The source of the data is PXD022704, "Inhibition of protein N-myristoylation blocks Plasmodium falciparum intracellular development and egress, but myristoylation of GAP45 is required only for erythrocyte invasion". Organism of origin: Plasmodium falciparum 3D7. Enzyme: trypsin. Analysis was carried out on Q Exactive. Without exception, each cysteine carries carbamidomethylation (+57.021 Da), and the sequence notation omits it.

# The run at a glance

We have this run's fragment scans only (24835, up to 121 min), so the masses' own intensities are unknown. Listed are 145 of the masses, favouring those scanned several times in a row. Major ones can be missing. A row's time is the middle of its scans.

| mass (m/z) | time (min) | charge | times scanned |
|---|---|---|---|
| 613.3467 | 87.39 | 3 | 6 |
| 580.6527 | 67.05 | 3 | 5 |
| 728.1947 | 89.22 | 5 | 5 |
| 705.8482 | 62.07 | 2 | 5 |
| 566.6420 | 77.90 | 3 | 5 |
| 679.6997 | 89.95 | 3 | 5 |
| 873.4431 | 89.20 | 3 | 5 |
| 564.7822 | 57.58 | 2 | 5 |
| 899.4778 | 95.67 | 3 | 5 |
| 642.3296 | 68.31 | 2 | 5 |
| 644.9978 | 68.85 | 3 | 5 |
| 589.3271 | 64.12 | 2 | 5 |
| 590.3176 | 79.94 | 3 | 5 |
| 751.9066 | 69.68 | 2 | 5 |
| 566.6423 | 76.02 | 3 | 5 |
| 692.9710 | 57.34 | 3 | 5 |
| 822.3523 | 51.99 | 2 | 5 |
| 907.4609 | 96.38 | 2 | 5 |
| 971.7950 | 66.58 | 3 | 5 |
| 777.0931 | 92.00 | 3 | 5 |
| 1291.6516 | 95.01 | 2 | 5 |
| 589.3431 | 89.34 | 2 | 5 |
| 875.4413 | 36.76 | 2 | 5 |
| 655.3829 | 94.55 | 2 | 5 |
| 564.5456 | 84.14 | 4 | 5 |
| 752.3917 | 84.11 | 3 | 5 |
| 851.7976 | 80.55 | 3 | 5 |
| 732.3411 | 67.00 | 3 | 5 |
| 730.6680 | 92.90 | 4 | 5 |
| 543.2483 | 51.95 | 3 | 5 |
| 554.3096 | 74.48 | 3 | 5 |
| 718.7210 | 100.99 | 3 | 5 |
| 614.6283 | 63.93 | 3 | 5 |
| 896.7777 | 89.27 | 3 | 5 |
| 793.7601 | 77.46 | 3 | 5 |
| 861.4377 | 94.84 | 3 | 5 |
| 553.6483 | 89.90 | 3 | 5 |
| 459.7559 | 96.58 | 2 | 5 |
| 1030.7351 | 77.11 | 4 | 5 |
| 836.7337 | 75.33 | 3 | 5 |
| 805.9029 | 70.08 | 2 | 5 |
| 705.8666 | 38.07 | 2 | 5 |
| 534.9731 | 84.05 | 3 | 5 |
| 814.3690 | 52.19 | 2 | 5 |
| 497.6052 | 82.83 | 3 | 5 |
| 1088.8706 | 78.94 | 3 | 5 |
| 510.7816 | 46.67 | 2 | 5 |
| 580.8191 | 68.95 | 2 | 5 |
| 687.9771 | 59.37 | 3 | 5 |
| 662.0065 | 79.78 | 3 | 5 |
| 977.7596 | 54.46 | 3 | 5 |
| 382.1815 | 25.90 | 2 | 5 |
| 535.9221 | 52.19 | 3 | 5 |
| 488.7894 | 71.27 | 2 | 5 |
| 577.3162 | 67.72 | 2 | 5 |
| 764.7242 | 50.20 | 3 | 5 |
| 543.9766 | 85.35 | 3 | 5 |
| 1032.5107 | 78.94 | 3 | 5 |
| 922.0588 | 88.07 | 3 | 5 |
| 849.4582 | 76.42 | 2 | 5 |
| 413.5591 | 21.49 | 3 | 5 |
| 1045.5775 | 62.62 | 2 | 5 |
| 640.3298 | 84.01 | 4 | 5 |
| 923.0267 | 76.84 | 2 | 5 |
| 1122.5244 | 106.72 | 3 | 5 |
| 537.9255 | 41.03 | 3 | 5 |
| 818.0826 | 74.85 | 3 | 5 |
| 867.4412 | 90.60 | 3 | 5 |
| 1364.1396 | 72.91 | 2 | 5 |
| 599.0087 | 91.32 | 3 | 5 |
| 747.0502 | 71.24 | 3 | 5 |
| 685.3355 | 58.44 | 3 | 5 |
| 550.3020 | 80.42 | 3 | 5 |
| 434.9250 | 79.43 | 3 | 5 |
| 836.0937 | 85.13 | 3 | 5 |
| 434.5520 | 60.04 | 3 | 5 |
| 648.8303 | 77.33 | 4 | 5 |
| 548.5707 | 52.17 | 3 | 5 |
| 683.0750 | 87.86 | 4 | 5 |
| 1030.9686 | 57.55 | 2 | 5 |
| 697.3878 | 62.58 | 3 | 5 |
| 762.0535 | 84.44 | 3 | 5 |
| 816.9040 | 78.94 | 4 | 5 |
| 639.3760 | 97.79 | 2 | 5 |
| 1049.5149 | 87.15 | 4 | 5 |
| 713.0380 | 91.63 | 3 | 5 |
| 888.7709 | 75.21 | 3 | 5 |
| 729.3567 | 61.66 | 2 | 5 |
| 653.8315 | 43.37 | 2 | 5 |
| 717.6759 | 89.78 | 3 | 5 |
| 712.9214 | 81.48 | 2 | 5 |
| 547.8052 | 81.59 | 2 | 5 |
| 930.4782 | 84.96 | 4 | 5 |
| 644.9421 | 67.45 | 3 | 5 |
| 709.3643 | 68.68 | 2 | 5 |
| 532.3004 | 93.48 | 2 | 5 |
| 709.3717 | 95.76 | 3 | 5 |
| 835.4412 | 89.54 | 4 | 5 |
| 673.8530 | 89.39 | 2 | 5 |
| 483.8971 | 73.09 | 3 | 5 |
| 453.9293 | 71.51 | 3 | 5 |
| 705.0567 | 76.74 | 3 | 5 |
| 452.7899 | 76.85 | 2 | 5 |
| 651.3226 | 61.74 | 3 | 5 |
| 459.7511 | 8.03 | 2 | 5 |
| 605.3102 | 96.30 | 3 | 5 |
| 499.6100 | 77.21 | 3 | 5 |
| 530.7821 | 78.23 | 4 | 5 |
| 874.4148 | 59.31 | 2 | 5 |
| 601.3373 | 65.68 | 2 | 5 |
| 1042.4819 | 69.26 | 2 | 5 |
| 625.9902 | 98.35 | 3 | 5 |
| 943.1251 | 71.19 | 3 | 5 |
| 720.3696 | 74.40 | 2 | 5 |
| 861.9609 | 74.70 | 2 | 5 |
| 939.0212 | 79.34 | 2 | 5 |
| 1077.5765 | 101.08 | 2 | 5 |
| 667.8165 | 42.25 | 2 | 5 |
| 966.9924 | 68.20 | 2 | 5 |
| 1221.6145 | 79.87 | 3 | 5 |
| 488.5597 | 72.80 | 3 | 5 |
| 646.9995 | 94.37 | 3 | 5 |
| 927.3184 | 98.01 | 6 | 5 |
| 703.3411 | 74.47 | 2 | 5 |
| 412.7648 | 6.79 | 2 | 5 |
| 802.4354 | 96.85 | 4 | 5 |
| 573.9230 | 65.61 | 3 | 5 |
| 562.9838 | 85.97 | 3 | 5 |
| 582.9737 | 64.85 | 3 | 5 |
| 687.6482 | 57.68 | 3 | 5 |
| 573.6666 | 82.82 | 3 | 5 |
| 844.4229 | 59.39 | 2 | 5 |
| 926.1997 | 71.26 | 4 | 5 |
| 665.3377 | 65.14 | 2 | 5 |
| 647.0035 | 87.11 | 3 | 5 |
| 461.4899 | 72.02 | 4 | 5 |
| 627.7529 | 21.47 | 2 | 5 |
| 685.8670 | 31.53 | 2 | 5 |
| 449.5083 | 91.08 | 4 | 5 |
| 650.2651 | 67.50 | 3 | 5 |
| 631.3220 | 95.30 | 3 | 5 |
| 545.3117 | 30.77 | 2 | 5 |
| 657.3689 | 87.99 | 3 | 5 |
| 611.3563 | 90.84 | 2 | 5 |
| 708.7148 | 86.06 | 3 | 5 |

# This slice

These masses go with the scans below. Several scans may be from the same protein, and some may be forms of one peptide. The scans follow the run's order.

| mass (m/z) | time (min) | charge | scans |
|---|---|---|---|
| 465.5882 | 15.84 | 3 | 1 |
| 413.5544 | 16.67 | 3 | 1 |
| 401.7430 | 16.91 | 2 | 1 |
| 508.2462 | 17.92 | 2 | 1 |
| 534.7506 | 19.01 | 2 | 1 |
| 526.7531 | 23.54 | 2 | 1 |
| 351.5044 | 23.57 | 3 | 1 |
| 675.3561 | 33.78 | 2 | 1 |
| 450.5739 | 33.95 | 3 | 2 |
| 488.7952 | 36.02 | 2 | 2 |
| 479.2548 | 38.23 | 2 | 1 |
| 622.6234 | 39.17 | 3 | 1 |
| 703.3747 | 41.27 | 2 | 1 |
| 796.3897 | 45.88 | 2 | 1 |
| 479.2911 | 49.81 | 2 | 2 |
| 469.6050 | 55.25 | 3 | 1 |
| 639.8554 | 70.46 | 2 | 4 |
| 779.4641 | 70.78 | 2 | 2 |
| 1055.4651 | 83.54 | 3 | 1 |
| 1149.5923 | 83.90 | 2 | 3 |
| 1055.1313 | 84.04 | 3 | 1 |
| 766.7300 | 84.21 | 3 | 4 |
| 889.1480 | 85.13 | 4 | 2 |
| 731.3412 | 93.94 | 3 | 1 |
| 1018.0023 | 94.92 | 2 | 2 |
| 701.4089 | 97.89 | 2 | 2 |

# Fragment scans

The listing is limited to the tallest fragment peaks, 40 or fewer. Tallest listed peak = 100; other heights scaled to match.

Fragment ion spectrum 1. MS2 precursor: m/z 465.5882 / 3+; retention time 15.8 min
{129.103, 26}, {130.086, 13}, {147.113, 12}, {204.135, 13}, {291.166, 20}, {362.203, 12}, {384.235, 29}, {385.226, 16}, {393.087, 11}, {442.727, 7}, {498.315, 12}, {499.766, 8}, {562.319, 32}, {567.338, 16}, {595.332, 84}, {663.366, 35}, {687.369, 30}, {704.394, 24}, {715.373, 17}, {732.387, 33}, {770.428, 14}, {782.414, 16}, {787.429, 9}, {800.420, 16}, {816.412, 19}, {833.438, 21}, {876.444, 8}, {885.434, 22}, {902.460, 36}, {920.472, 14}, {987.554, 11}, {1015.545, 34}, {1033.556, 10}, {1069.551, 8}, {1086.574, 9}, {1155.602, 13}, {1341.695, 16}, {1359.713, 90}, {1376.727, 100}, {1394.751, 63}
Marked peaks:
y1: 147.11
y2: 204.14
y3: 291.17
y4: 362.20
y6: 562.32
y7: 663.37
y8: 800.42
b4: 384.24
b6: 595.33
b7: 732.39
b8: 833.44
b9: 920.47
b10: 1033.56
y1-H2O: 129.10
y1-NH3: 130.09
y8-H2O: 782.41
b8-NH3: 816.41
b9-H2O: 902.46
b10-H2O: 1015.55
b11-H2O: 1086.57
a6: 567.34
a7: 704.39
parent: 1394.75
Likeliest peptide: RGVAPNHTSLASGK (confidence 99%)
Protein: 40S ribosomal protein S19 (PF3D7_0422400, Q8IFP2)

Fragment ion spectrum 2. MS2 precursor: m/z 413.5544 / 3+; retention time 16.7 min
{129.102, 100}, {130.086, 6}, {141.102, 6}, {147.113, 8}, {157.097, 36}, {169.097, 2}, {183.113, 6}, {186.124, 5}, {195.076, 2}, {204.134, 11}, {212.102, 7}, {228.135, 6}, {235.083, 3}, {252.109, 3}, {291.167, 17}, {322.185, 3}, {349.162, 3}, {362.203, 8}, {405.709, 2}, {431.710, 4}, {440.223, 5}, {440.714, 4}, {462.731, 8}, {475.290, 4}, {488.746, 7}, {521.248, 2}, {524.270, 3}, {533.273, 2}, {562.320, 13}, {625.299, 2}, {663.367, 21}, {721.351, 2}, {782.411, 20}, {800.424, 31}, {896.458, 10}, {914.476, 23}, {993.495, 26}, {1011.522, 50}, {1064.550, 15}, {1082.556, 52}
Relative to scan 1, this peptide measures about 156.10 Da lighter. The peaks in common include scan 1's y1, y2, y3, y4, y6, y7 and y8. Moved by the same mass: scan 1's b4 to 228.14 (b3 here).
Marked peaks:
y1: 147.11
y2: 204.13
y3: 291.17
y4: 362.20
y5: 475.29
y6: 562.32
y7: 663.37
y8: 800.42
y9: 914.48
y10: 1011.52
y11: 1082.56
b2: 157.10
b3: 228.14
y1-NH3: 130.09
y2-H2O: 186.12
y8-H2O: 782.41
y9-H2O: 896.46
y11-H2O: 1064.55
y11-NH3^2: 533.27
a2: 129.10
internal-AP-CO: 141.10
internal-AP: 169.10
internal-PN: 212.10
internal-NH: 252.11
internal-PNH: 349.16
Likeliest peptide: GVAPNHTSLASGK (confidence 99%)
Protein: 40S ribosomal protein S19 (PF3D7_0422400, Q8IFP2)

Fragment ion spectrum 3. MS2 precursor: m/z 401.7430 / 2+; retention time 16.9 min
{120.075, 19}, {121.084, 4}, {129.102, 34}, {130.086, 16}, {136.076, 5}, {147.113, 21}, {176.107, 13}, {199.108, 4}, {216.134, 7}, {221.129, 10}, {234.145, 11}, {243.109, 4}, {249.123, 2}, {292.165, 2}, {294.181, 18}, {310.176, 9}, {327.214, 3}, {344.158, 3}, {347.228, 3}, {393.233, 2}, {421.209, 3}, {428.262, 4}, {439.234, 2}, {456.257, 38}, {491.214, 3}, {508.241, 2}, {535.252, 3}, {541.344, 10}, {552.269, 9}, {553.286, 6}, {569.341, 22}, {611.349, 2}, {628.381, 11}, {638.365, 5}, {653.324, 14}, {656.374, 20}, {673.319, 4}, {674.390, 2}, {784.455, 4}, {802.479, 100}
Marked peaks:
y1: 147.11
y2: 234.15
y3: 347.23
b3: 327.21
b4: 456.26
b5: 569.34
b6: 656.37
y1-H2O: 129.10
y1-NH3: 130.09
y2-H2O: 216.13
b4-NH3: 439.23
b6-H2O: 638.37
a4: 428.26
a5: 541.34
a6: 628.38
parent-NH3^2: 393.23
parent: 802.48
Likeliest peptide: RGIELSK (confidence 65%) / something else (confidence 35%)
Protein: Falcilysin (FLN, Q76NL8), if the peptide is right

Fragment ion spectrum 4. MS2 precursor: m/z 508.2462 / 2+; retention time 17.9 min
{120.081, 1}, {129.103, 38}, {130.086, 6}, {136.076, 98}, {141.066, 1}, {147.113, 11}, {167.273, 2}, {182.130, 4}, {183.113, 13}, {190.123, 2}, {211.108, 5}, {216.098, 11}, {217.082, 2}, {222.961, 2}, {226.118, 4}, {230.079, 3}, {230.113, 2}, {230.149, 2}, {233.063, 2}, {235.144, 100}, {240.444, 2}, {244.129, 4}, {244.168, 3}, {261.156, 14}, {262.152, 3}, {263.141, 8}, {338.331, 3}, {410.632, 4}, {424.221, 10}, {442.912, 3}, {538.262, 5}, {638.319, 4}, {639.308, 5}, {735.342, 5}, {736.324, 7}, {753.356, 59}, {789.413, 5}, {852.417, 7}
Marked peaks:
y1: 147.11
y2: 261.16
y3: 424.22
y4: 538.26
y5: 639.31
y6: 753.36
y7: 852.42
b2: 263.14
y1-H2O: 129.10
y1-NH3: 130.09
y2-NH3: 244.13
y6-H2O: 735.34
y6-NH3: 736.32
a2: 235.14
internal-NT: 216.10
immonium Y: 136.08
Likeliest peptide: YVNTNYNK (confidence 99%)
Protein: Importin-7, putative (PF3D7_0706000, C0H4L1)

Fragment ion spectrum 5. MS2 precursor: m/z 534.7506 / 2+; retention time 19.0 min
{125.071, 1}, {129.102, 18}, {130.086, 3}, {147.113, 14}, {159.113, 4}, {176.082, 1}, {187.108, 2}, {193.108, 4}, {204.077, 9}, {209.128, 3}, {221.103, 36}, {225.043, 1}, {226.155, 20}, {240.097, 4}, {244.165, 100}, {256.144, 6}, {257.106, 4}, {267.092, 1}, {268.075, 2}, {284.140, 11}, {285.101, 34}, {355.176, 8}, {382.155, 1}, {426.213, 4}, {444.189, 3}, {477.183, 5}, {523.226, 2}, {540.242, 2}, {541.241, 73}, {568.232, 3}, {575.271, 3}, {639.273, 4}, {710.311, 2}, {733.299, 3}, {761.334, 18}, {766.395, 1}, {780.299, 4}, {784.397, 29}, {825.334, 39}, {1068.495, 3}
Marked peaks:
y1: 147.11
y2: 244.17
y7: 784.40
b2: 285.10
b3: 382.16
b4: 568.23
b5: 639.27
b6: 710.31
b7: 825.33
y1-H2O: 129.10
y1-NH3: 130.09
y2-H2O: 226.16
y7-H2O: 766.40
b2-CH4SO: 221.10
b2-H2O: 267.09
b5-CH4SO: 575.27
b7-CH4SO: 761.33
a2: 257.11
a4: 540.24
parent: 1068.50
internal-PW-CO: 256.14
internal-PW: 284.14
internal-PWA: 355.18
internal-PWAA: 426.21
internal-WAAD: 444.19
internal-PWAAD: 541.24
Likeliest peptide: M(ox)HPWAADPK (confidence 98%)
Protein: Armadillo-domain containing rhoptry protein (PF3D7_0414900, C0H4A5)

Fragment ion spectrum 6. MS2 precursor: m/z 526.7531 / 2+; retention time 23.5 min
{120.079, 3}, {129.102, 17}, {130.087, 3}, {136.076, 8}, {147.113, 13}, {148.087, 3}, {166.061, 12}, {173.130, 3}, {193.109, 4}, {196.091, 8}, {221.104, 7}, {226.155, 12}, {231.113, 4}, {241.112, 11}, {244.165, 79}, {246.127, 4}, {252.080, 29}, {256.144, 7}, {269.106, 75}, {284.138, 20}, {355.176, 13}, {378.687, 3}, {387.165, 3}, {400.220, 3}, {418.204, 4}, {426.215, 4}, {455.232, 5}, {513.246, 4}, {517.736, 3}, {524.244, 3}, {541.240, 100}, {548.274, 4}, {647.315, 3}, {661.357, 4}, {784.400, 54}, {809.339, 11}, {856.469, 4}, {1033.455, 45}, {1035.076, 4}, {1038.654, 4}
Compared with scan 5, this peptide measures about 15.99 Da lighter. The peaks in common include scan 5's y1, y2 and y7. Moved by the same mass: scan 5's b2 to 269.11, b7 to 809.34.
Marked peaks:
y1: 147.11
y2: 244.17
y7: 784.40
b2: 269.11
b7: 809.34
y1-H2O: 129.10
y1-NH3: 130.09
y2-H2O: 226.16
a2: 241.11
internal-PW-CO: 256.14
internal-PW: 284.14
internal-PWA: 355.18
internal-PWAA: 426.22
internal-PWAAD: 541.24
Likeliest peptide: MHPWAADPK (confidence 90%)
Protein: Armadillo-domain containing rhoptry protein (PF3D7_0414900, C0H4A5)

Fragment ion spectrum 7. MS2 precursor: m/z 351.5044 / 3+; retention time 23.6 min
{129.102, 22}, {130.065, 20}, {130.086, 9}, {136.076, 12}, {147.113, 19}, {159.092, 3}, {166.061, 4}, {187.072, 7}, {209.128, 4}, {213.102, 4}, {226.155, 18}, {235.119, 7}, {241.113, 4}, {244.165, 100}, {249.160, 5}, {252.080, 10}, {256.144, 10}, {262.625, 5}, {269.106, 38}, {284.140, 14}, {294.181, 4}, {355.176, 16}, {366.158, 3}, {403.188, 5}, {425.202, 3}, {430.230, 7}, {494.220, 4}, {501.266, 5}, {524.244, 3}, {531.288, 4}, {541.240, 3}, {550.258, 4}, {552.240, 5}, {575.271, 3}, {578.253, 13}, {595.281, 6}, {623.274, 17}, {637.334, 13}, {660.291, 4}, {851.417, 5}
Same neutral mass as scan 6, at another charge and at about the same time. Recurring here: scan 6's b2, y1 and y2.
Marked peaks:
y1: 147.11
y2: 244.17
y4: 430.23
y5: 501.27
b2: 269.11
b3: 366.16
b4: 552.24
b5: 623.27
y1-H2O: 129.10
y1-NH3: 130.09
y2-H2O: 226.16
a2: 241.11
a4: 524.24
a5: 595.28
internal-AD: 187.07
internal-HP: 235.12
internal-PW-CO: 256.14
internal-PW: 284.14
internal-PWA: 355.18
internal-PWAAD: 541.24
immonium W: 159.09
Likeliest peptide: MHPWAADPK (confidence 99%)
Protein: Armadillo-domain containing rhoptry protein (PF3D7_0414900, C0H4A5)

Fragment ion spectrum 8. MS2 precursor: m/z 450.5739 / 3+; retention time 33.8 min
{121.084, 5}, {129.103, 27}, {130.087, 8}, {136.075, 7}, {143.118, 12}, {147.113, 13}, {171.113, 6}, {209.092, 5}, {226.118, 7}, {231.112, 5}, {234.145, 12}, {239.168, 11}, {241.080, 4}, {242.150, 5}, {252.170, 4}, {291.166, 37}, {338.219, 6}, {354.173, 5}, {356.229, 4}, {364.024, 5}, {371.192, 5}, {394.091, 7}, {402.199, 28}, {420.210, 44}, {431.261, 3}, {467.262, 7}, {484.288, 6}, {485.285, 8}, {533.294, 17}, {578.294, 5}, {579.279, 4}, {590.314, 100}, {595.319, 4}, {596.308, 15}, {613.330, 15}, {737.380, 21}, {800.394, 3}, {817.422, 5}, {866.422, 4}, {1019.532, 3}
Marked peaks:
y1: 147.11
y2: 234.15
y3: 291.17
y4: 420.21
y5: 533.29
y6: 590.31
y7: 737.38
y8: 866.42
b3: 356.23
b4: 484.29
b5: 613.33
b7: 817.42
y1-H2O: 129.10
y1-NH3: 130.09
y4-H2O: 402.20
b2-NH3: 226.12
b3-H2O: 338.22
b4-NH3: 467.26
b5-H2O: 595.32
b5-NH3: 596.31
b7-NH3: 800.39
internal-GI-CO: 143.12
internal-GI: 171.11
internal-LQ: 242.15
internal-LQE: 371.19
Likeliest peptide: NKLQEFGIEGSK (confidence 99%)
Protein: Armadillo-domain containing rhoptry protein (PF3D7_0414900, C0H4A5)

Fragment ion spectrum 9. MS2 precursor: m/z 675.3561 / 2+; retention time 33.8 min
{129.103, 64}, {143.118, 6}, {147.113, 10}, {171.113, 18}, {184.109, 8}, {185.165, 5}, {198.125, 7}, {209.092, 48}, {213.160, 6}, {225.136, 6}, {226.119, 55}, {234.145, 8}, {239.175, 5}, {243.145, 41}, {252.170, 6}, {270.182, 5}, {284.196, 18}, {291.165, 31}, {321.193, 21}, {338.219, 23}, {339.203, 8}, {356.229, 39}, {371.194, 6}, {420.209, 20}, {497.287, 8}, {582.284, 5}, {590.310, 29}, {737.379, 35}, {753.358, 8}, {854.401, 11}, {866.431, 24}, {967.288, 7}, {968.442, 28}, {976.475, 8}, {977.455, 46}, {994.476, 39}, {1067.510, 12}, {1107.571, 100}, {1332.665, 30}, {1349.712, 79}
Same neutral mass as scan 8, in a different charge state and at about the same time. Recurring here: scan 8's b3, y1, y2, y3, y4, y6, y7 and y8.
Marked peaks:
y1: 147.11
y2: 234.15
y3: 291.17
y4: 420.21
y6: 590.31
y7: 737.38
y8: 866.43
y9: 994.48
y10: 1107.57
b2: 243.15
b3: 356.23
y1-H2O: 129.10
y9-H2O: 976.48
y9-NH3: 977.46
b2-H2O: 225.14
b2-NH3: 226.12
b3-H2O: 338.22
b3-NH3: 339.20
parent: 1349.71
internal-LQE: 371.19
Likeliest peptide: NKLQEFGIEGSK (confidence 99%)
Protein: Armadillo-domain containing rhoptry protein (PF3D7_0414900, C0H4A5)
Probably co-isolated: AVIVNTYEGQTR, charge 2, m/z 675.85; its peaks: b2 171.11, b3 284.20, y7 854.40, y8 968.44, y9 1067.51

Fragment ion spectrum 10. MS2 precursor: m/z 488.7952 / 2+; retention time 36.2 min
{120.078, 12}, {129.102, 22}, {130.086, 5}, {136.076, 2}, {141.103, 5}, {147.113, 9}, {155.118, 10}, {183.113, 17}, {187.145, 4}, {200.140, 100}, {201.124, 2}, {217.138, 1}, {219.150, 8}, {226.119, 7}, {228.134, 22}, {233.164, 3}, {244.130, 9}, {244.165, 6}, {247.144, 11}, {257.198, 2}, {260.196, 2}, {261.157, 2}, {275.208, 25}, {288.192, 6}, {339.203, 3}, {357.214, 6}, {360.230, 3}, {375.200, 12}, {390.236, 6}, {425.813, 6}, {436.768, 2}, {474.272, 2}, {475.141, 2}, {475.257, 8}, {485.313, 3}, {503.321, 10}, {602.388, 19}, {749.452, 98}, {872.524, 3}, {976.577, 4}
Marked peaks:
y1: 147.11
y2: 275.21
y3: 390.24
y4: 503.32
y5: 602.39
y6: 749.45
b2: 228.13
b3: 375.20
b4: 474.27
y1-H2O: 129.10
y1-NH3: 130.09
y2-H2O: 257.20
y4-H2O: 485.31
a2: 200.14
parent: 976.58
internal-FV-CO: 219.15
internal-DK: 244.13
internal-FV: 247.14
internal-LDK: 357.21
internal-IFV: 360.23
internal-FVLD: 475.26
immonium F: 120.08
Likeliest peptide: NIFVLDKK (confidence 99%)
Protein: Armadillo-domain containing rhoptry protein (PF3D7_0414900, C0H4A5)

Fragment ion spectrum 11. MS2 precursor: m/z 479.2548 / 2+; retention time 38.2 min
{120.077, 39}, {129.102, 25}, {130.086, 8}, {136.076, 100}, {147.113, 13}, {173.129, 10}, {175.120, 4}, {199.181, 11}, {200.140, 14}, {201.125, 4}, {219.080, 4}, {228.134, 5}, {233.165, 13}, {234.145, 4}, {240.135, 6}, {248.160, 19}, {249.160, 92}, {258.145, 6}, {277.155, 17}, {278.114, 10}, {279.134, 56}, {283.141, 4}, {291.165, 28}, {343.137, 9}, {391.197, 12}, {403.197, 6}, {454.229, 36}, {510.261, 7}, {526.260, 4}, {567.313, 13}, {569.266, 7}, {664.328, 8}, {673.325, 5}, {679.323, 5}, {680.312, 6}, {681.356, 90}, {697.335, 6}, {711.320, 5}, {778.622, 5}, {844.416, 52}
Marked peaks:
y1: 147.11
y2: 234.15
y3: 291.17
y4: 454.23
y5: 567.31
y6: 681.36
y7: 844.42
b2: 277.16
b3: 391.20
y1-H2O: 129.10
y1-NH3: 130.09
y6-NH3: 664.33
a2: 249.16
internal-NL-CO: 200.14
internal-NL: 228.13
internal-YN: 278.11
immonium Y: 136.08
Likeliest peptide: LYNLYGSK (confidence 99%)
Protein: Protein TOC75, putative (PF3D7_1234600, Q8I576)

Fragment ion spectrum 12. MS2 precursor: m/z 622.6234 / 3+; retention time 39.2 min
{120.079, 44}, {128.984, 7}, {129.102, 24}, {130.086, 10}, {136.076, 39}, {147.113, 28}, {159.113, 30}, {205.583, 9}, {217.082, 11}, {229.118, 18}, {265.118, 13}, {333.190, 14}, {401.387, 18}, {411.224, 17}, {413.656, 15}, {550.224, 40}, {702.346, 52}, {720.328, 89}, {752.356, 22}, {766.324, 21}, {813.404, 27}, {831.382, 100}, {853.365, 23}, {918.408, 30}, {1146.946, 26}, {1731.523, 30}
Marked peaks:
y1: 147.11
y3: 411.22
y5: 702.35
y6: 831.38
b4: 550.22
b6: 720.33
y1-H2O: 129.10
y1-NH3: 130.09
internal-ES: 217.08
internal-VE: 229.12
internal-TY: 265.12
immonium Y: 136.08
Likeliest peptide: YRDDAVESVEYQTYK (confidence 90%)
Protein: Falcilysin (FLN, Q76NL8)

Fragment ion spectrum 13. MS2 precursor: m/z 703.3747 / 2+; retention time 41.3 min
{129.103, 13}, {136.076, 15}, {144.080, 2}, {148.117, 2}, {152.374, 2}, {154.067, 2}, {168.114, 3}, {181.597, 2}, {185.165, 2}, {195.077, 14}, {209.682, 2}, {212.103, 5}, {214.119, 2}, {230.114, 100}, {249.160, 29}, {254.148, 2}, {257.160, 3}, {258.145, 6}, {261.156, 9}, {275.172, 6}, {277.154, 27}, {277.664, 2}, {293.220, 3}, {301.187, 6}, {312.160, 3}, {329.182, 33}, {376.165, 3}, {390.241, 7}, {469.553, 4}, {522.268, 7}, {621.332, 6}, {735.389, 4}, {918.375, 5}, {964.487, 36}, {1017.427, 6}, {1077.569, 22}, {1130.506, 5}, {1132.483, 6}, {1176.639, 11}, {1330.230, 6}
Marked peaks:
y2: 261.16
y4: 522.27
y5: 621.33
y8: 964.49
y9: 1077.57
y10: 1176.64
b2: 230.11
b3: 329.18
y1-H2O: 129.10
b2-H2O: 212.10
b3-NH3: 312.16
a3: 301.19
internal-NV: 214.12
internal-NFN: 376.17
Likeliest peptide: TQVLTQNVNFNK (confidence 99%)
Protein: Succinate dehydrogenase [ubiquinone] flavoprotein subunit, mitochondrial (PF3D7_1034400, Q8IJ66)

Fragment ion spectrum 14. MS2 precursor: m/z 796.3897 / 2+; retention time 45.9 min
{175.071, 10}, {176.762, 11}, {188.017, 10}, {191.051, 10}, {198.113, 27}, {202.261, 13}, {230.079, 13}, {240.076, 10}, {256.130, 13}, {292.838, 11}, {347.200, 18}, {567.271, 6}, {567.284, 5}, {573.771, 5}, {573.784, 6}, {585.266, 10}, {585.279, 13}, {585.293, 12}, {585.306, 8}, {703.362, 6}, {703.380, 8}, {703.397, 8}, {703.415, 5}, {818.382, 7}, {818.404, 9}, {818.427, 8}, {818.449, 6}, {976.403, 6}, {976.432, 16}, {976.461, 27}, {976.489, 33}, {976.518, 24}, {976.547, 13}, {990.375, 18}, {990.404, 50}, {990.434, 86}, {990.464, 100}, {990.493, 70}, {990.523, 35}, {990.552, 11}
Marked peaks: none
Likeliest peptide: unassigned

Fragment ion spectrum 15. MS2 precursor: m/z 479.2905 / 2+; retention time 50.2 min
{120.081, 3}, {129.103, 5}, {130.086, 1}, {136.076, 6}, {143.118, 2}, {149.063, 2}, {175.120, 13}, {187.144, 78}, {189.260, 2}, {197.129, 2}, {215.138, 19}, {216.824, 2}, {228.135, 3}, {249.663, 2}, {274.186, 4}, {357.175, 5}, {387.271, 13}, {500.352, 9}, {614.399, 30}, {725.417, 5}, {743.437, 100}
Marked peaks:
y1: 175.12
y2: 274.19
y3: 387.27
y4: 500.35
y5: 614.40
y6: 743.44
b2: 215.14
y6-H2O: 725.42
b2-H2O: 197.13
a2: 187.14
internal-NI: 228.14
internal-LEN: 357.18
Likeliest peptide: TLENILVR (confidence 99%)
Protein: Falcilysin (FLN, Q76NL8)

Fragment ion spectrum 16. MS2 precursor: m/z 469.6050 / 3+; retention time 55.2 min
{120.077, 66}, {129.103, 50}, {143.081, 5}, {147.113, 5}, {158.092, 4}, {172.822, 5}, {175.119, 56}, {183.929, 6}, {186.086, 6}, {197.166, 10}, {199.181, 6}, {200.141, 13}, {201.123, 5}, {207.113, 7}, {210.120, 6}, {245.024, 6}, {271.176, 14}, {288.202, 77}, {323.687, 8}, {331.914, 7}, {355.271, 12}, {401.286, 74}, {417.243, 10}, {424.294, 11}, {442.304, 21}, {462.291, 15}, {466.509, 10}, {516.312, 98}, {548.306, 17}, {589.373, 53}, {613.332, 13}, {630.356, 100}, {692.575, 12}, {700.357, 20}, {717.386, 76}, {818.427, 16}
Marked peaks:
y1: 175.12
y2: 288.20
y3: 401.29
y4: 516.31
y5: 630.36
y6: 717.39
y7: 818.43
b3: 355.27
b4: 442.30
b5: 589.37
y1-NH3: 158.09
y2-NH3: 271.18
y5-NH3: 613.33
y6-NH3: 700.36
b4-H2O: 424.29
internal-LS: 201.12
Likeliest peptide: KLLSFTSNDILR (confidence 99%)
Protein: Armadillo-domain containing rhoptry protein (PF3D7_0414900, C0H4A5)

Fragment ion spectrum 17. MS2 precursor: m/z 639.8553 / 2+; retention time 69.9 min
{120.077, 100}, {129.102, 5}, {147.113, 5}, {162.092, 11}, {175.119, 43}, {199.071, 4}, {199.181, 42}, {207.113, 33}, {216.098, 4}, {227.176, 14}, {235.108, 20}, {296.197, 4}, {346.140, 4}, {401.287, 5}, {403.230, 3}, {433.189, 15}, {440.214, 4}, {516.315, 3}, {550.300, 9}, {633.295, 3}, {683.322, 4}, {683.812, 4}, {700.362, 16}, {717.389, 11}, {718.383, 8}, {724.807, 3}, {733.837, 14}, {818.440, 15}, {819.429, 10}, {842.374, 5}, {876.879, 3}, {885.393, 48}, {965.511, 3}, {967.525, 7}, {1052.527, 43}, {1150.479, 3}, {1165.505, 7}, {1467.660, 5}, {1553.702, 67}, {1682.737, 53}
Relative to scan 16, this peptide measures about 128.10 Da lighter. The peaks in common include scan 16's y1, y3, y4, y6 and y7. Moved by the same mass: that scan's b3 to 227.18 (b2 here).
Marked peaks:
y1: 175.12
y3: 401.29
y4: 516.32
y6: 717.39
y7: 818.44
y8: 965.51
y9: 1052.53
b2: 227.18
y6-NH3: 700.36
b3-H2O: 296.20
a2: 199.18
Likeliest peptide: LLSFTSNDILR (confidence 99%)
Protein: Armadillo-domain containing rhoptry protein (PF3D7_0414900, C0H4A5)

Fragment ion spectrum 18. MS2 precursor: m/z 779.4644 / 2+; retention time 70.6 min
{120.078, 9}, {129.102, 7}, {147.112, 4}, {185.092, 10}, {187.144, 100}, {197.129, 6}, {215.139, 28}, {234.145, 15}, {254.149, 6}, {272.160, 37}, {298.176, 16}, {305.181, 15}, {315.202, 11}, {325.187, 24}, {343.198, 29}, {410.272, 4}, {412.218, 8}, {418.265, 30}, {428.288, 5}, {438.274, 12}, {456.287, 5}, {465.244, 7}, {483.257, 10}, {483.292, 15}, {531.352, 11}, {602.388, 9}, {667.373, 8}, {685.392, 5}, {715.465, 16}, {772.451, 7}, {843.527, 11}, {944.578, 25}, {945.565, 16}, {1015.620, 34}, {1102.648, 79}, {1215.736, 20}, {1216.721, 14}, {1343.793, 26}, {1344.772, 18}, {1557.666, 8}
Marked peaks:
y1: 147.11
y2: 234.15
y3: 305.18
y4: 418.27
y5: 531.35
y6: 602.39
y7: 715.47
y8: 843.53
y9: 944.58
y10: 1015.62
y11: 1102.65
y12: 1215.74
y14: 1343.79
b2: 215.14
b3: 272.16
b4: 343.20
b5: 456.29
y1-H2O: 129.10
b2-H2O: 197.13
b3-H2O: 254.15
b4-H2O: 325.19
b5-H2O: 438.27
a2: 187.14
a4: 315.20
a5: 428.29
Likeliest peptide: TIGALSATQLAILASK (confidence 99%)
Protein: Armadillo-domain containing rhoptry protein (PF3D7_0414900, C0H4A5)

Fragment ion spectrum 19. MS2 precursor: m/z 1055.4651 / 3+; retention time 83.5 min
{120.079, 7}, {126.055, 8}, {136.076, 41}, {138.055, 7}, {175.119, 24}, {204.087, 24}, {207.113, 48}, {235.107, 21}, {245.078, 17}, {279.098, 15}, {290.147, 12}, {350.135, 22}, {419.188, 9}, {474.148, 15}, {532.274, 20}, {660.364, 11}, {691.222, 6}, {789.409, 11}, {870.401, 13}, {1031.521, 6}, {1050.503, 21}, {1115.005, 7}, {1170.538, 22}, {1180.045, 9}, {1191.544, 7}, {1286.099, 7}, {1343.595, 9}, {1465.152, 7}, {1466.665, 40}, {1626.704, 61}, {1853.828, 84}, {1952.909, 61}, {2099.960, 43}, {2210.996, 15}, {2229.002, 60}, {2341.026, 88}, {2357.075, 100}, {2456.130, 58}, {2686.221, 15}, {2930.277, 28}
Marked peaks:
y1: 175.12
y2: 290.15
y3: 419.19
y4: 532.27
y5: 660.36
y6: 789.41
y8: 1031.52
y9: 1191.54
y12: 1466.67
y13: 1626.70
y14^2: 870.40
y15: 1853.83
y16: 1952.91
y17: 2099.96
y17^2: 1050.50
y18: 2229.00
y18^2: 1115.01
y19: 2357.08
y20: 2456.13
y21^2: 1286.10
y24^2: 1465.15
b2: 235.11
b3: 350.14
y18-H2O: 2211.00
y19-NH3^2: 1170.54
b6-NH3: 691.22
a2: 207.11
internal-DE: 245.08
internal-YD: 279.10
internal-DEND: 474.15
immonium F: 120.08
immonium Y: 136.08
Likeliest peptide: AYDENDVQEFVNLCSSTCEIEKLEDR selected as M+1 (confidence 90%) / AYDEN(deam)DVQEFVNLCSSTCEIEKLEDR (confidence 10%)
A deamidated peptide is hard to tell from a heavier isotope of the unmodified one.
Protein: Armadillo-domain containing rhoptry protein (PF3D7_0414900, C0H4A5)

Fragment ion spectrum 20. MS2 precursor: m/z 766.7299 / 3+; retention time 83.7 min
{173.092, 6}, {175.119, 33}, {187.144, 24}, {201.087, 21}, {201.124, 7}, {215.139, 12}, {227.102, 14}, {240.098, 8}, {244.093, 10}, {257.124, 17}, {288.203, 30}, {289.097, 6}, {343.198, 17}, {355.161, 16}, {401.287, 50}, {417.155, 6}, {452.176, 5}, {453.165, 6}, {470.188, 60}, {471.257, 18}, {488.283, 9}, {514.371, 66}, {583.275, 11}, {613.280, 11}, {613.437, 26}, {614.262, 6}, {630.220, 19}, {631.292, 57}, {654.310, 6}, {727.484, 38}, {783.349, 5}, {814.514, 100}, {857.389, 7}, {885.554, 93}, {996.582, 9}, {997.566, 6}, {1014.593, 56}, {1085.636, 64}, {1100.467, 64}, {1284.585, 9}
Marked peaks:
y1: 175.12
y2: 288.20
y3: 401.29
y4: 514.37
y5: 613.44
y6: 727.48
y7: 814.51
y8: 885.55
y9: 1014.59
y10: 1085.64
b2: 215.14
b3: 343.20
b4: 471.26
b5: 631.29
b7: 857.39
b9: 1100.47
b11: 1284.59
y9-H2O: 996.58
y9-NH3: 997.57
b5-H2O: 613.28
b5-NH3: 614.26
a2: 187.14
internal-AE-CO: 173.09
internal-AE: 201.09
internal-PE: 227.10
internal-QD: 244.09
internal-QQ: 257.12
internal-QC: 289.10
internal-PEQ: 355.16
internal-QQC: 417.16
internal-PEQD: 470.19
internal-PEQDL: 583.28
internal-PEQDLA: 654.31
Likeliest peptide: TLQQCPEQDLAEASNVLLLR (confidence 99%)
Protein: Armadillo-domain containing rhoptry protein (PF3D7_0414900, C0H4A5)

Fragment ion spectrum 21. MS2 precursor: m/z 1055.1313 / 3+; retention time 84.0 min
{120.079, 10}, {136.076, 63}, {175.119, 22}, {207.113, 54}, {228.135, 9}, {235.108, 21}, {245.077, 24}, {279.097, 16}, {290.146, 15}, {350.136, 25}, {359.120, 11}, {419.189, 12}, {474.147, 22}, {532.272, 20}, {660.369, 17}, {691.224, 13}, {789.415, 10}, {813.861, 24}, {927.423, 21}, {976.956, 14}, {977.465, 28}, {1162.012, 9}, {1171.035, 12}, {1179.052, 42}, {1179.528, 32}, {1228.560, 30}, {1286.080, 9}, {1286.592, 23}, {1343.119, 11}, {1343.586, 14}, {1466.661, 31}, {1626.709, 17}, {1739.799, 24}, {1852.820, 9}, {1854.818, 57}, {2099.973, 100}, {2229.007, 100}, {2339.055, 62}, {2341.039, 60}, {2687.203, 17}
Marked peaks:
y1: 175.12
y2: 290.15
y3: 419.19
y4: 532.27
y5: 660.37
y6: 789.42
y13: 1626.71
y13^2: 813.86
y14: 1739.80
y15^2: 927.42
y16^2: 976.96
y17: 2099.97
y18: 2229.01
y19^2: 1179.05
y21^2: 1286.08
y22^2: 1343.12
b2: 235.11
b3: 350.14
y19-H2O: 2339.06
b6-NH3: 691.22
a2: 207.11
internal-VQ: 228.14
internal-DE: 245.08
internal-YD: 279.10
internal-DEN: 359.12
internal-DEND: 474.15
immonium F: 120.08
immonium Y: 136.08
y16^2 iso1: 977.47
y21^2 iso1: 1286.59
Likeliest peptide: AYDENDVQEFVNLCSSTCEIEKLEDR (confidence 99%)
Protein: Armadillo-domain containing rhoptry protein (PF3D7_0414900, C0H4A5)

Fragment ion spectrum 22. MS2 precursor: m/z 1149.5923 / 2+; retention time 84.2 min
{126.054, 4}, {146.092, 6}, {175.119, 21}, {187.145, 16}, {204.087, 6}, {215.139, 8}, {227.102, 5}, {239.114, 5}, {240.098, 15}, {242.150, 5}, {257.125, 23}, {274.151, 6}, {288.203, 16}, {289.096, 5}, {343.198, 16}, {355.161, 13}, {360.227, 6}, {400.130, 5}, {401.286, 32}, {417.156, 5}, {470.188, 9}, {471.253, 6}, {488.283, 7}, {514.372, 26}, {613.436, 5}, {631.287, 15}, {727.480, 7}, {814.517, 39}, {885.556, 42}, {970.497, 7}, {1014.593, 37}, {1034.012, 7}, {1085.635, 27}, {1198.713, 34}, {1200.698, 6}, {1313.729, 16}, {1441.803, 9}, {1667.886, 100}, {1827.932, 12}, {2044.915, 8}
Same neutral mass as scan 20, at another charge. The peaks in common include that scan's y3, y4, y5, y6, y7, y8, y9 and y10.
Marked peaks:
y1: 175.12
y2: 288.20
y3: 401.29
y4: 514.37
y5: 613.44
y6: 727.48
y7: 814.52
y8: 885.56
y9: 1014.59
y10: 1085.64
y11: 1198.71
y12: 1313.73
y13: 1441.80
y15: 1667.89
y16: 1827.93
b2: 215.14
b3: 343.20
b4: 471.25
b5: 631.29
y18-NH3^2: 1034.01
a2: 187.15
internal-PE: 227.10
internal-LQ: 242.15
internal-QQ: 257.13
internal-QC: 289.10
internal-PEQ: 355.16
internal-QQC: 417.16
internal-PEQD: 470.19
Likeliest peptide: TLQQCPEQDLAEASNVLLLR (confidence 99%)
Protein: Armadillo-domain containing rhoptry protein (PF3D7_0414900, C0H4A5)

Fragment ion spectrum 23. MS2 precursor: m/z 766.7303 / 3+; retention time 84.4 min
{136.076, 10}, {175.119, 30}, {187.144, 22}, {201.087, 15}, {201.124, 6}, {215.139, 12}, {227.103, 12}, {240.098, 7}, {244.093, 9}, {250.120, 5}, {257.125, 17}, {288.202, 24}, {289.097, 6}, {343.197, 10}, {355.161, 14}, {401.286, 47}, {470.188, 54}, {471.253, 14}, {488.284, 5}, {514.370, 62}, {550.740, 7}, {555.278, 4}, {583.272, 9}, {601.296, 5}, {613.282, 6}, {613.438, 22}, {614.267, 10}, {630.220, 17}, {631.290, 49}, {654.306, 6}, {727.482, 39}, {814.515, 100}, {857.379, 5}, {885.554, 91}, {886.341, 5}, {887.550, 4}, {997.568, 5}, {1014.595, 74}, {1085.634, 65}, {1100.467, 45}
Same neutral mass as scan 22, at another charge and at about the same time. Shared peaks include scan 22's y3, y4, y5, y6, y7, y8, y9 and y10.
Marked peaks:
y1: 175.12
y2: 288.20
y3: 401.29
y4: 514.37
y5: 613.44
y6: 727.48
y7: 814.52
y8: 885.55
y9: 1014.60
y10: 1085.63
b2: 215.14
b3: 343.20
b4: 471.25
b5: 631.29
b7: 857.38
b9: 1100.47
y9-NH3: 997.57
b5-H2O: 613.28
b5-NH3: 614.27
a2: 187.14
internal-AE: 201.09
internal-PE: 227.10
internal-QD: 244.09
internal-QQ: 257.13
internal-QC: 289.10
internal-PEQ: 355.16
internal-PEQD: 470.19
internal-PEQDL: 583.27
internal-PEQDLA: 654.31
Likeliest peptide: TLQQCPEQDLAEASNVLLLR (confidence 99%)
Protein: Armadillo-domain containing rhoptry protein (PF3D7_0414900, C0H4A5)

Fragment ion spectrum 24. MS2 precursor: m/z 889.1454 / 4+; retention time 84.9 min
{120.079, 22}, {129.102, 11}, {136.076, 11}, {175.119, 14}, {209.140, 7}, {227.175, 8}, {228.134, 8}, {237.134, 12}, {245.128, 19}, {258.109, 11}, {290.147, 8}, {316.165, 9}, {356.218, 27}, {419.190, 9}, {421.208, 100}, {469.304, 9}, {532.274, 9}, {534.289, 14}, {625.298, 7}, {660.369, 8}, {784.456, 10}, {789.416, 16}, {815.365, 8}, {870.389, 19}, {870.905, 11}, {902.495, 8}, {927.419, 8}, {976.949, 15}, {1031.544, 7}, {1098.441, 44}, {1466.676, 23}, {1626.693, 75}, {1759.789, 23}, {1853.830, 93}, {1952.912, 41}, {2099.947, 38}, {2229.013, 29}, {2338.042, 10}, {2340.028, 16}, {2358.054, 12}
Relative to scan 21, this peptide measures about 390.18 Da heavier. The peaks in common include that scan's y4, y5, y6, y13, y15^2, y16^2, y17 and y18. Moved by the same mass: that scan's b2 to 625.30 (b5 here).
Marked peaks:
y1: 175.12
y2: 290.15
y3: 419.19
y4: 532.27
y5: 660.37
y6: 789.42
y7: 902.50
y8: 1031.54
y12: 1466.68
y13: 1626.69
y14^2: 870.39
y15: 1853.83
y15^2: 927.42
y16: 1952.91
y16^2: 976.95
y17: 2099.95
y18: 2229.01
b5: 625.30
b9: 1098.44
y19-NH3: 2340.03
internal-VQ: 228.13
internal-QE: 258.11
immonium F: 120.08
immonium Y: 136.08
Likeliest peptide: FDKAYDENDVQEFVNLCSSTCEIEKLEDR (confidence 99%)
Protein: Armadillo-domain containing rhoptry protein (PF3D7_0414900, C0H4A5)

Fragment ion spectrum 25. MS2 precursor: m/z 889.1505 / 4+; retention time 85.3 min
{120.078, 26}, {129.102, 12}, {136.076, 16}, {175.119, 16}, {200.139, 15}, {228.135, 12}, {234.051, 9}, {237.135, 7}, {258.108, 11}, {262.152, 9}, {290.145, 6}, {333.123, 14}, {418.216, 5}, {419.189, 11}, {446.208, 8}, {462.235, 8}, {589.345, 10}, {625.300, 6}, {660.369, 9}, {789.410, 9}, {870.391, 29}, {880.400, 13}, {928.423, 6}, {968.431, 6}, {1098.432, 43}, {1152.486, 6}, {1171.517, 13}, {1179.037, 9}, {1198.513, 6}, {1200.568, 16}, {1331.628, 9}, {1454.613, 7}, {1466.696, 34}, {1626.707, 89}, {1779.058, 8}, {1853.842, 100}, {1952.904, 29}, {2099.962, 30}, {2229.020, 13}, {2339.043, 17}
Same precursor as scan 24 and at about the same time. Shared peaks include scan 24's y6, y12, y13, y14^2, y15, y16, y17 and y18.
Marked peaks:
y1: 175.12
y2: 290.15
y3: 419.19
y5: 660.37
y6: 789.41
y12: 1466.70
y13: 1626.71
y14^2: 870.39
y15: 1853.84
y16: 1952.90
y17: 2099.96
y18: 2229.02
y19^2: 1179.04
b4: 462.24
b5: 625.30
b9: 1098.43
b12: 1454.61
y16-NH3^2: 968.43
y19-H2O: 2339.04
internal-KA: 200.14
internal-VQ: 228.14
internal-QE: 258.11
immonium F: 120.08
immonium Y: 136.08
Likeliest peptide: FDKAYDENDVQEFVNLCSSTCEIEKLEDR (confidence 99%)
Protein: Armadillo-domain containing rhoptry protein (PF3D7_0414900, C0H4A5)

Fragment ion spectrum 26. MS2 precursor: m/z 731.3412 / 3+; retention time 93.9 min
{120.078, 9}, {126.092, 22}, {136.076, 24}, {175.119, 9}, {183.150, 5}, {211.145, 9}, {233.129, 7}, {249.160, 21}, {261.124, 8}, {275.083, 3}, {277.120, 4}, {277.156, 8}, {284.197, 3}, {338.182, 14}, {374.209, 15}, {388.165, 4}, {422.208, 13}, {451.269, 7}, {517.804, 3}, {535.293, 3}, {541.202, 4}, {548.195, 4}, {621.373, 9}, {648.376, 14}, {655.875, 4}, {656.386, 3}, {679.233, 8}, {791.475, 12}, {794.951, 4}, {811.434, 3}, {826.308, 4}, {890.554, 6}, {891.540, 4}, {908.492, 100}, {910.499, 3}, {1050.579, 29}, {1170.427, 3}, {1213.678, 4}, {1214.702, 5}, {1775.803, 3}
Marked peaks:
y4: 422.21
y5: 535.29
y6: 648.38
y7: 811.43
y8: 908.49
b2: 275.08
b3: 388.17
b4: 548.20
b5: 679.23
b6: 826.31
b10: 1170.43
y2-NH3: 261.12
internal-LP-CO: 183.15
internal-LP: 211.15
internal-YL-CO: 249.16
internal-FE: 277.12
internal-YL: 277.16
internal-LPY: 374.21
immonium F: 120.08
immonium Y: 136.08
Likeliest peptide: NCICMFESGALPYLISGMK selected as M+1 (confidence 99%)
Protein: Armadillo-domain containing rhoptry protein (PF3D7_0414900, C0H4A5)

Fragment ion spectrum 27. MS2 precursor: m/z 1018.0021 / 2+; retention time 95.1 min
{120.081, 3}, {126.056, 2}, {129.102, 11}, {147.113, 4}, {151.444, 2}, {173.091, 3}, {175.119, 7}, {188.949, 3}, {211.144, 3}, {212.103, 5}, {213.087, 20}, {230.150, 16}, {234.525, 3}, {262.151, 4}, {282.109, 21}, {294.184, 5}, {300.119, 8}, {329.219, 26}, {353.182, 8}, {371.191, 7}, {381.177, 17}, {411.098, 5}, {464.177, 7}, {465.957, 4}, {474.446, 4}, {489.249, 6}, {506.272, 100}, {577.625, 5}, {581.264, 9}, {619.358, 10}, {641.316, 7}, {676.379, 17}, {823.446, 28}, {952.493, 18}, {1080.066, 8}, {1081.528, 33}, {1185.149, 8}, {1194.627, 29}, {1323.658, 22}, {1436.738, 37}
Marked peaks:
y1: 175.12
y2: 262.15
y4: 506.27
y5: 619.36
y6: 676.38
y7: 823.45
y8: 952.49
y9: 1081.53
y10: 1194.63
y11: 1323.66
y12: 1436.74
y4-NH3: 489.25
b6-H2O: 581.26
a2: 173.09
internal-LP: 211.14
internal-PD: 213.09
internal-PDS-H2O: 282.11
internal-PDS: 300.12
internal-PDSVLE: 641.32
immonium F: 120.08
Likeliest peptide: EAPDSVLELEEFGLPFSR (confidence 99%)
Protein: Succinate dehydrogenase [ubiquinone] flavoprotein subunit, mitochondrial (PF3D7_1034400, Q8IJ66)

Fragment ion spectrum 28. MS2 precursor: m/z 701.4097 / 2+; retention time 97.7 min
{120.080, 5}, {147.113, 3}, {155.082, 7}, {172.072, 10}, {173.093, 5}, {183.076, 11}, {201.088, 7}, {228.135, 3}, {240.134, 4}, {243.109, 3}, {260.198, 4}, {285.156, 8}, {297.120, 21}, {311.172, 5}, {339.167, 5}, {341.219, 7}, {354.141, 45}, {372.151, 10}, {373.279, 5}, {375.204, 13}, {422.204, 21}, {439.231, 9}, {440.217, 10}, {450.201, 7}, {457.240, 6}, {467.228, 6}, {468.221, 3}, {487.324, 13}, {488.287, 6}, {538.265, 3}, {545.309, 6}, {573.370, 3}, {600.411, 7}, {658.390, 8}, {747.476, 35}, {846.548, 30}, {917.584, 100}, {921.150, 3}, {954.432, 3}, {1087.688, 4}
Marked peaks:
y1: 147.11
y2: 260.20
y3: 373.28
y4: 487.32
y5: 600.41
y6: 747.48
y7: 846.55
y8: 917.58
y10: 1087.69
b2: 201.09
b4: 372.15
b2-H2O: 183.08
b3-H2O: 297.12
b4-H2O: 354.14
b5-H2O: 467.23
b6-H2O: 538.27
a2: 173.09
internal-NG: 172.07
internal-IN: 228.14
internal-ANG: 243.11
internal-NGI: 285.16
internal-INL: 341.22
internal-FIN: 375.20
internal-FINL: 488.29
immonium F: 120.08
Likeliest peptide: EANGIAVFINLLK (confidence 99%)
Protein: Armadillo-domain containing rhoptry protein (PF3D7_0414900, C0H4A5)

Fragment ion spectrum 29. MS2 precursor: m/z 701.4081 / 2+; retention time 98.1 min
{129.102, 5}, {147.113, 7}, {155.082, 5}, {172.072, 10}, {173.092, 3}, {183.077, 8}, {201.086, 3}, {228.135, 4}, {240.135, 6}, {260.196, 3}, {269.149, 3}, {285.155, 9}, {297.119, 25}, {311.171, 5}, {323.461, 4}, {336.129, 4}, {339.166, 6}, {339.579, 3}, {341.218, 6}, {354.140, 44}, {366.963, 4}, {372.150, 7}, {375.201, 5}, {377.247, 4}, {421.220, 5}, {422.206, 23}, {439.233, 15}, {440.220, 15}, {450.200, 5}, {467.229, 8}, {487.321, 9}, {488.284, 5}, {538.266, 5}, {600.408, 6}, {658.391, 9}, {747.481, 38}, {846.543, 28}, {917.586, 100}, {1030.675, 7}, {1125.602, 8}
The same precursor as scan 28 and at about the same time. Recurring here: that scan's b4, y1, y2, y4, y5, y6, y7 and y8.
Marked peaks:
y1: 147.11
y2: 260.20
y4: 487.32
y5: 600.41
y6: 747.48
y7: 846.54
y8: 917.59
y9: 1030.68
b2: 201.09
b4: 372.15
y1-H2O: 129.10
b2-H2O: 183.08
b3-H2O: 297.12
b4-H2O: 354.14
b5-H2O: 467.23
b6-H2O: 538.27
b11-NH3: 1125.60
a2: 173.09
internal-NG: 172.07
internal-IN: 228.14
internal-NGI: 285.16
internal-INL: 341.22
internal-FIN: 375.20
internal-FINL: 488.28
Likeliest peptide: EANGIAVFINLLK (confidence 99%)
Protein: Armadillo-domain containing rhoptry protein (PF3D7_0414900, C0H4A5)

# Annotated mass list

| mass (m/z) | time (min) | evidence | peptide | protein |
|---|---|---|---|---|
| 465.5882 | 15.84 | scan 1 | RGVAPNHTSLASGK | 40S ribosomal protein S19 (Q8IFP2) |
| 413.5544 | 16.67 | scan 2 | GVAPNHTSLASGK | 40S ribosomal protein S19 (Q8IFP2) |
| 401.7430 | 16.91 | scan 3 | RGIELSK (uncertain) | FLN, if the peptide is right |
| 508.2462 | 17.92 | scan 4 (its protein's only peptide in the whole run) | YVNTNYNK | Importin-7, putative (C0H4L1) (rests on one peptide) |
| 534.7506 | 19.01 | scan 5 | M(ox)HPWAADPK | Armadillo-domain containing rhoptry protein (C0H4A5) |
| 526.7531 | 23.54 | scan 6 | MHPWAADPK | Armadillo-domain containing rhoptry protein (C0H4A5) |
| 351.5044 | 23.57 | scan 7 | MHPWAADPK | Armadillo-domain containing rhoptry protein (C0H4A5) |
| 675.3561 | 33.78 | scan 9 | NKLQEFGIEGSK | Armadillo-domain containing rhoptry protein (C0H4A5) |
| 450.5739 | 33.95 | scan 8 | NKLQEFGIEGSK | Armadillo-domain containing rhoptry protein (C0H4A5) |
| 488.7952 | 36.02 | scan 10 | NIFVLDKK | Armadillo-domain containing rhoptry protein (C0H4A5) |
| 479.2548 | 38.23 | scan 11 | LYNLYGSK | Protein TOC75, putative (Q8I576) |
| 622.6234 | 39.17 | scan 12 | YRDDAVESVEYQTYK | FLN |
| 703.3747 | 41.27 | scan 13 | TQVLTQNVNFNK | Succinate dehydrogenase [ubiquinone] flavoprotein subunit, mitochondrial (Q8IJ66) |
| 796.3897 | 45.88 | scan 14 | no label | - |
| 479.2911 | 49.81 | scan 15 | TLENILVR | FLN |
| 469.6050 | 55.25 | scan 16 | KLLSFTSNDILR | Armadillo-domain containing rhoptry protein (C0H4A5) |
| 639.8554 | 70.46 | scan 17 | LLSFTSNDILR | Armadillo-domain containing rhoptry protein (C0H4A5) |
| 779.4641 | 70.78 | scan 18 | TIGALSATQLAILASK | Armadillo-domain containing rhoptry protein (C0H4A5) |
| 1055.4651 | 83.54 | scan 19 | AYDENDVQEFVNLCSSTCEIEKLEDR selected as M+1 | Armadillo-domain containing rhoptry protein (C0H4A5) |
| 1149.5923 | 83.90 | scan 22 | TLQQCPEQDLAEASNVLLLR | Armadillo-domain containing rhoptry protein (C0H4A5) |
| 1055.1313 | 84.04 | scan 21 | AYDENDVQEFVNLCSSTCEIEKLEDR | Armadillo-domain containing rhoptry protein (C0H4A5) |
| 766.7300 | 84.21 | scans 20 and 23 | TLQQCPEQDLAEASNVLLLR | Armadillo-domain containing rhoptry protein (C0H4A5) |
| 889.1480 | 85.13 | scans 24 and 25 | FDKAYDENDVQEFVNLCSSTCEIEKLEDR | Armadillo-domain containing rhoptry protein (C0H4A5) |
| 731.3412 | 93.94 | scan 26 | NCICMFESGALPYLISGMK selected as M+1 | Armadillo-domain containing rhoptry protein (C0H4A5) |
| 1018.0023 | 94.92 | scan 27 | EAPDSVLELEEFGLPFSR | Succinate dehydrogenase [ubiquinone] flavoprotein subunit, mitochondrial (Q8IJ66) |
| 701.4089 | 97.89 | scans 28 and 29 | EANGIAVFINLLK | Armadillo-domain containing rhoptry protein (C0H4A5) |

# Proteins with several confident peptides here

- Scans 1 and 2: 2 peptides of 40S ribosomal protein S19 (PF3D7_0422400, Q8IFP2). These scans cover residues 108-121 of its 170 residues.
- Scans 5, 6, 7, 8, 9, 10, 16, 17, 18, 19, 20, 21, 22, 23, 24, 25, 26, 28 and 29: 11 peptides of Armadillo-domain containing rhoptry protein (PF3D7_0414900, C0H4A5). These scans cover residues 15-26, 30-95, 107-119, 143-161, 177-184 and 253-272 of its 275 residues.
- Scans 12 and 15: 2 peptides of Falcilysin (FLN, Q76NL8). These scans cover residues 330-344 and 911-918 of its 1193 residues. Scan 3 may belong here too.
- Scans 13 and 27: 2 peptides of Succinate dehydrogenase [ubiquinone] flavoprotein subunit, mitochondrial (PF3D7_1034400, Q8IJ66). These scans cover residues 117-134 and 392-403 of its 631 residues.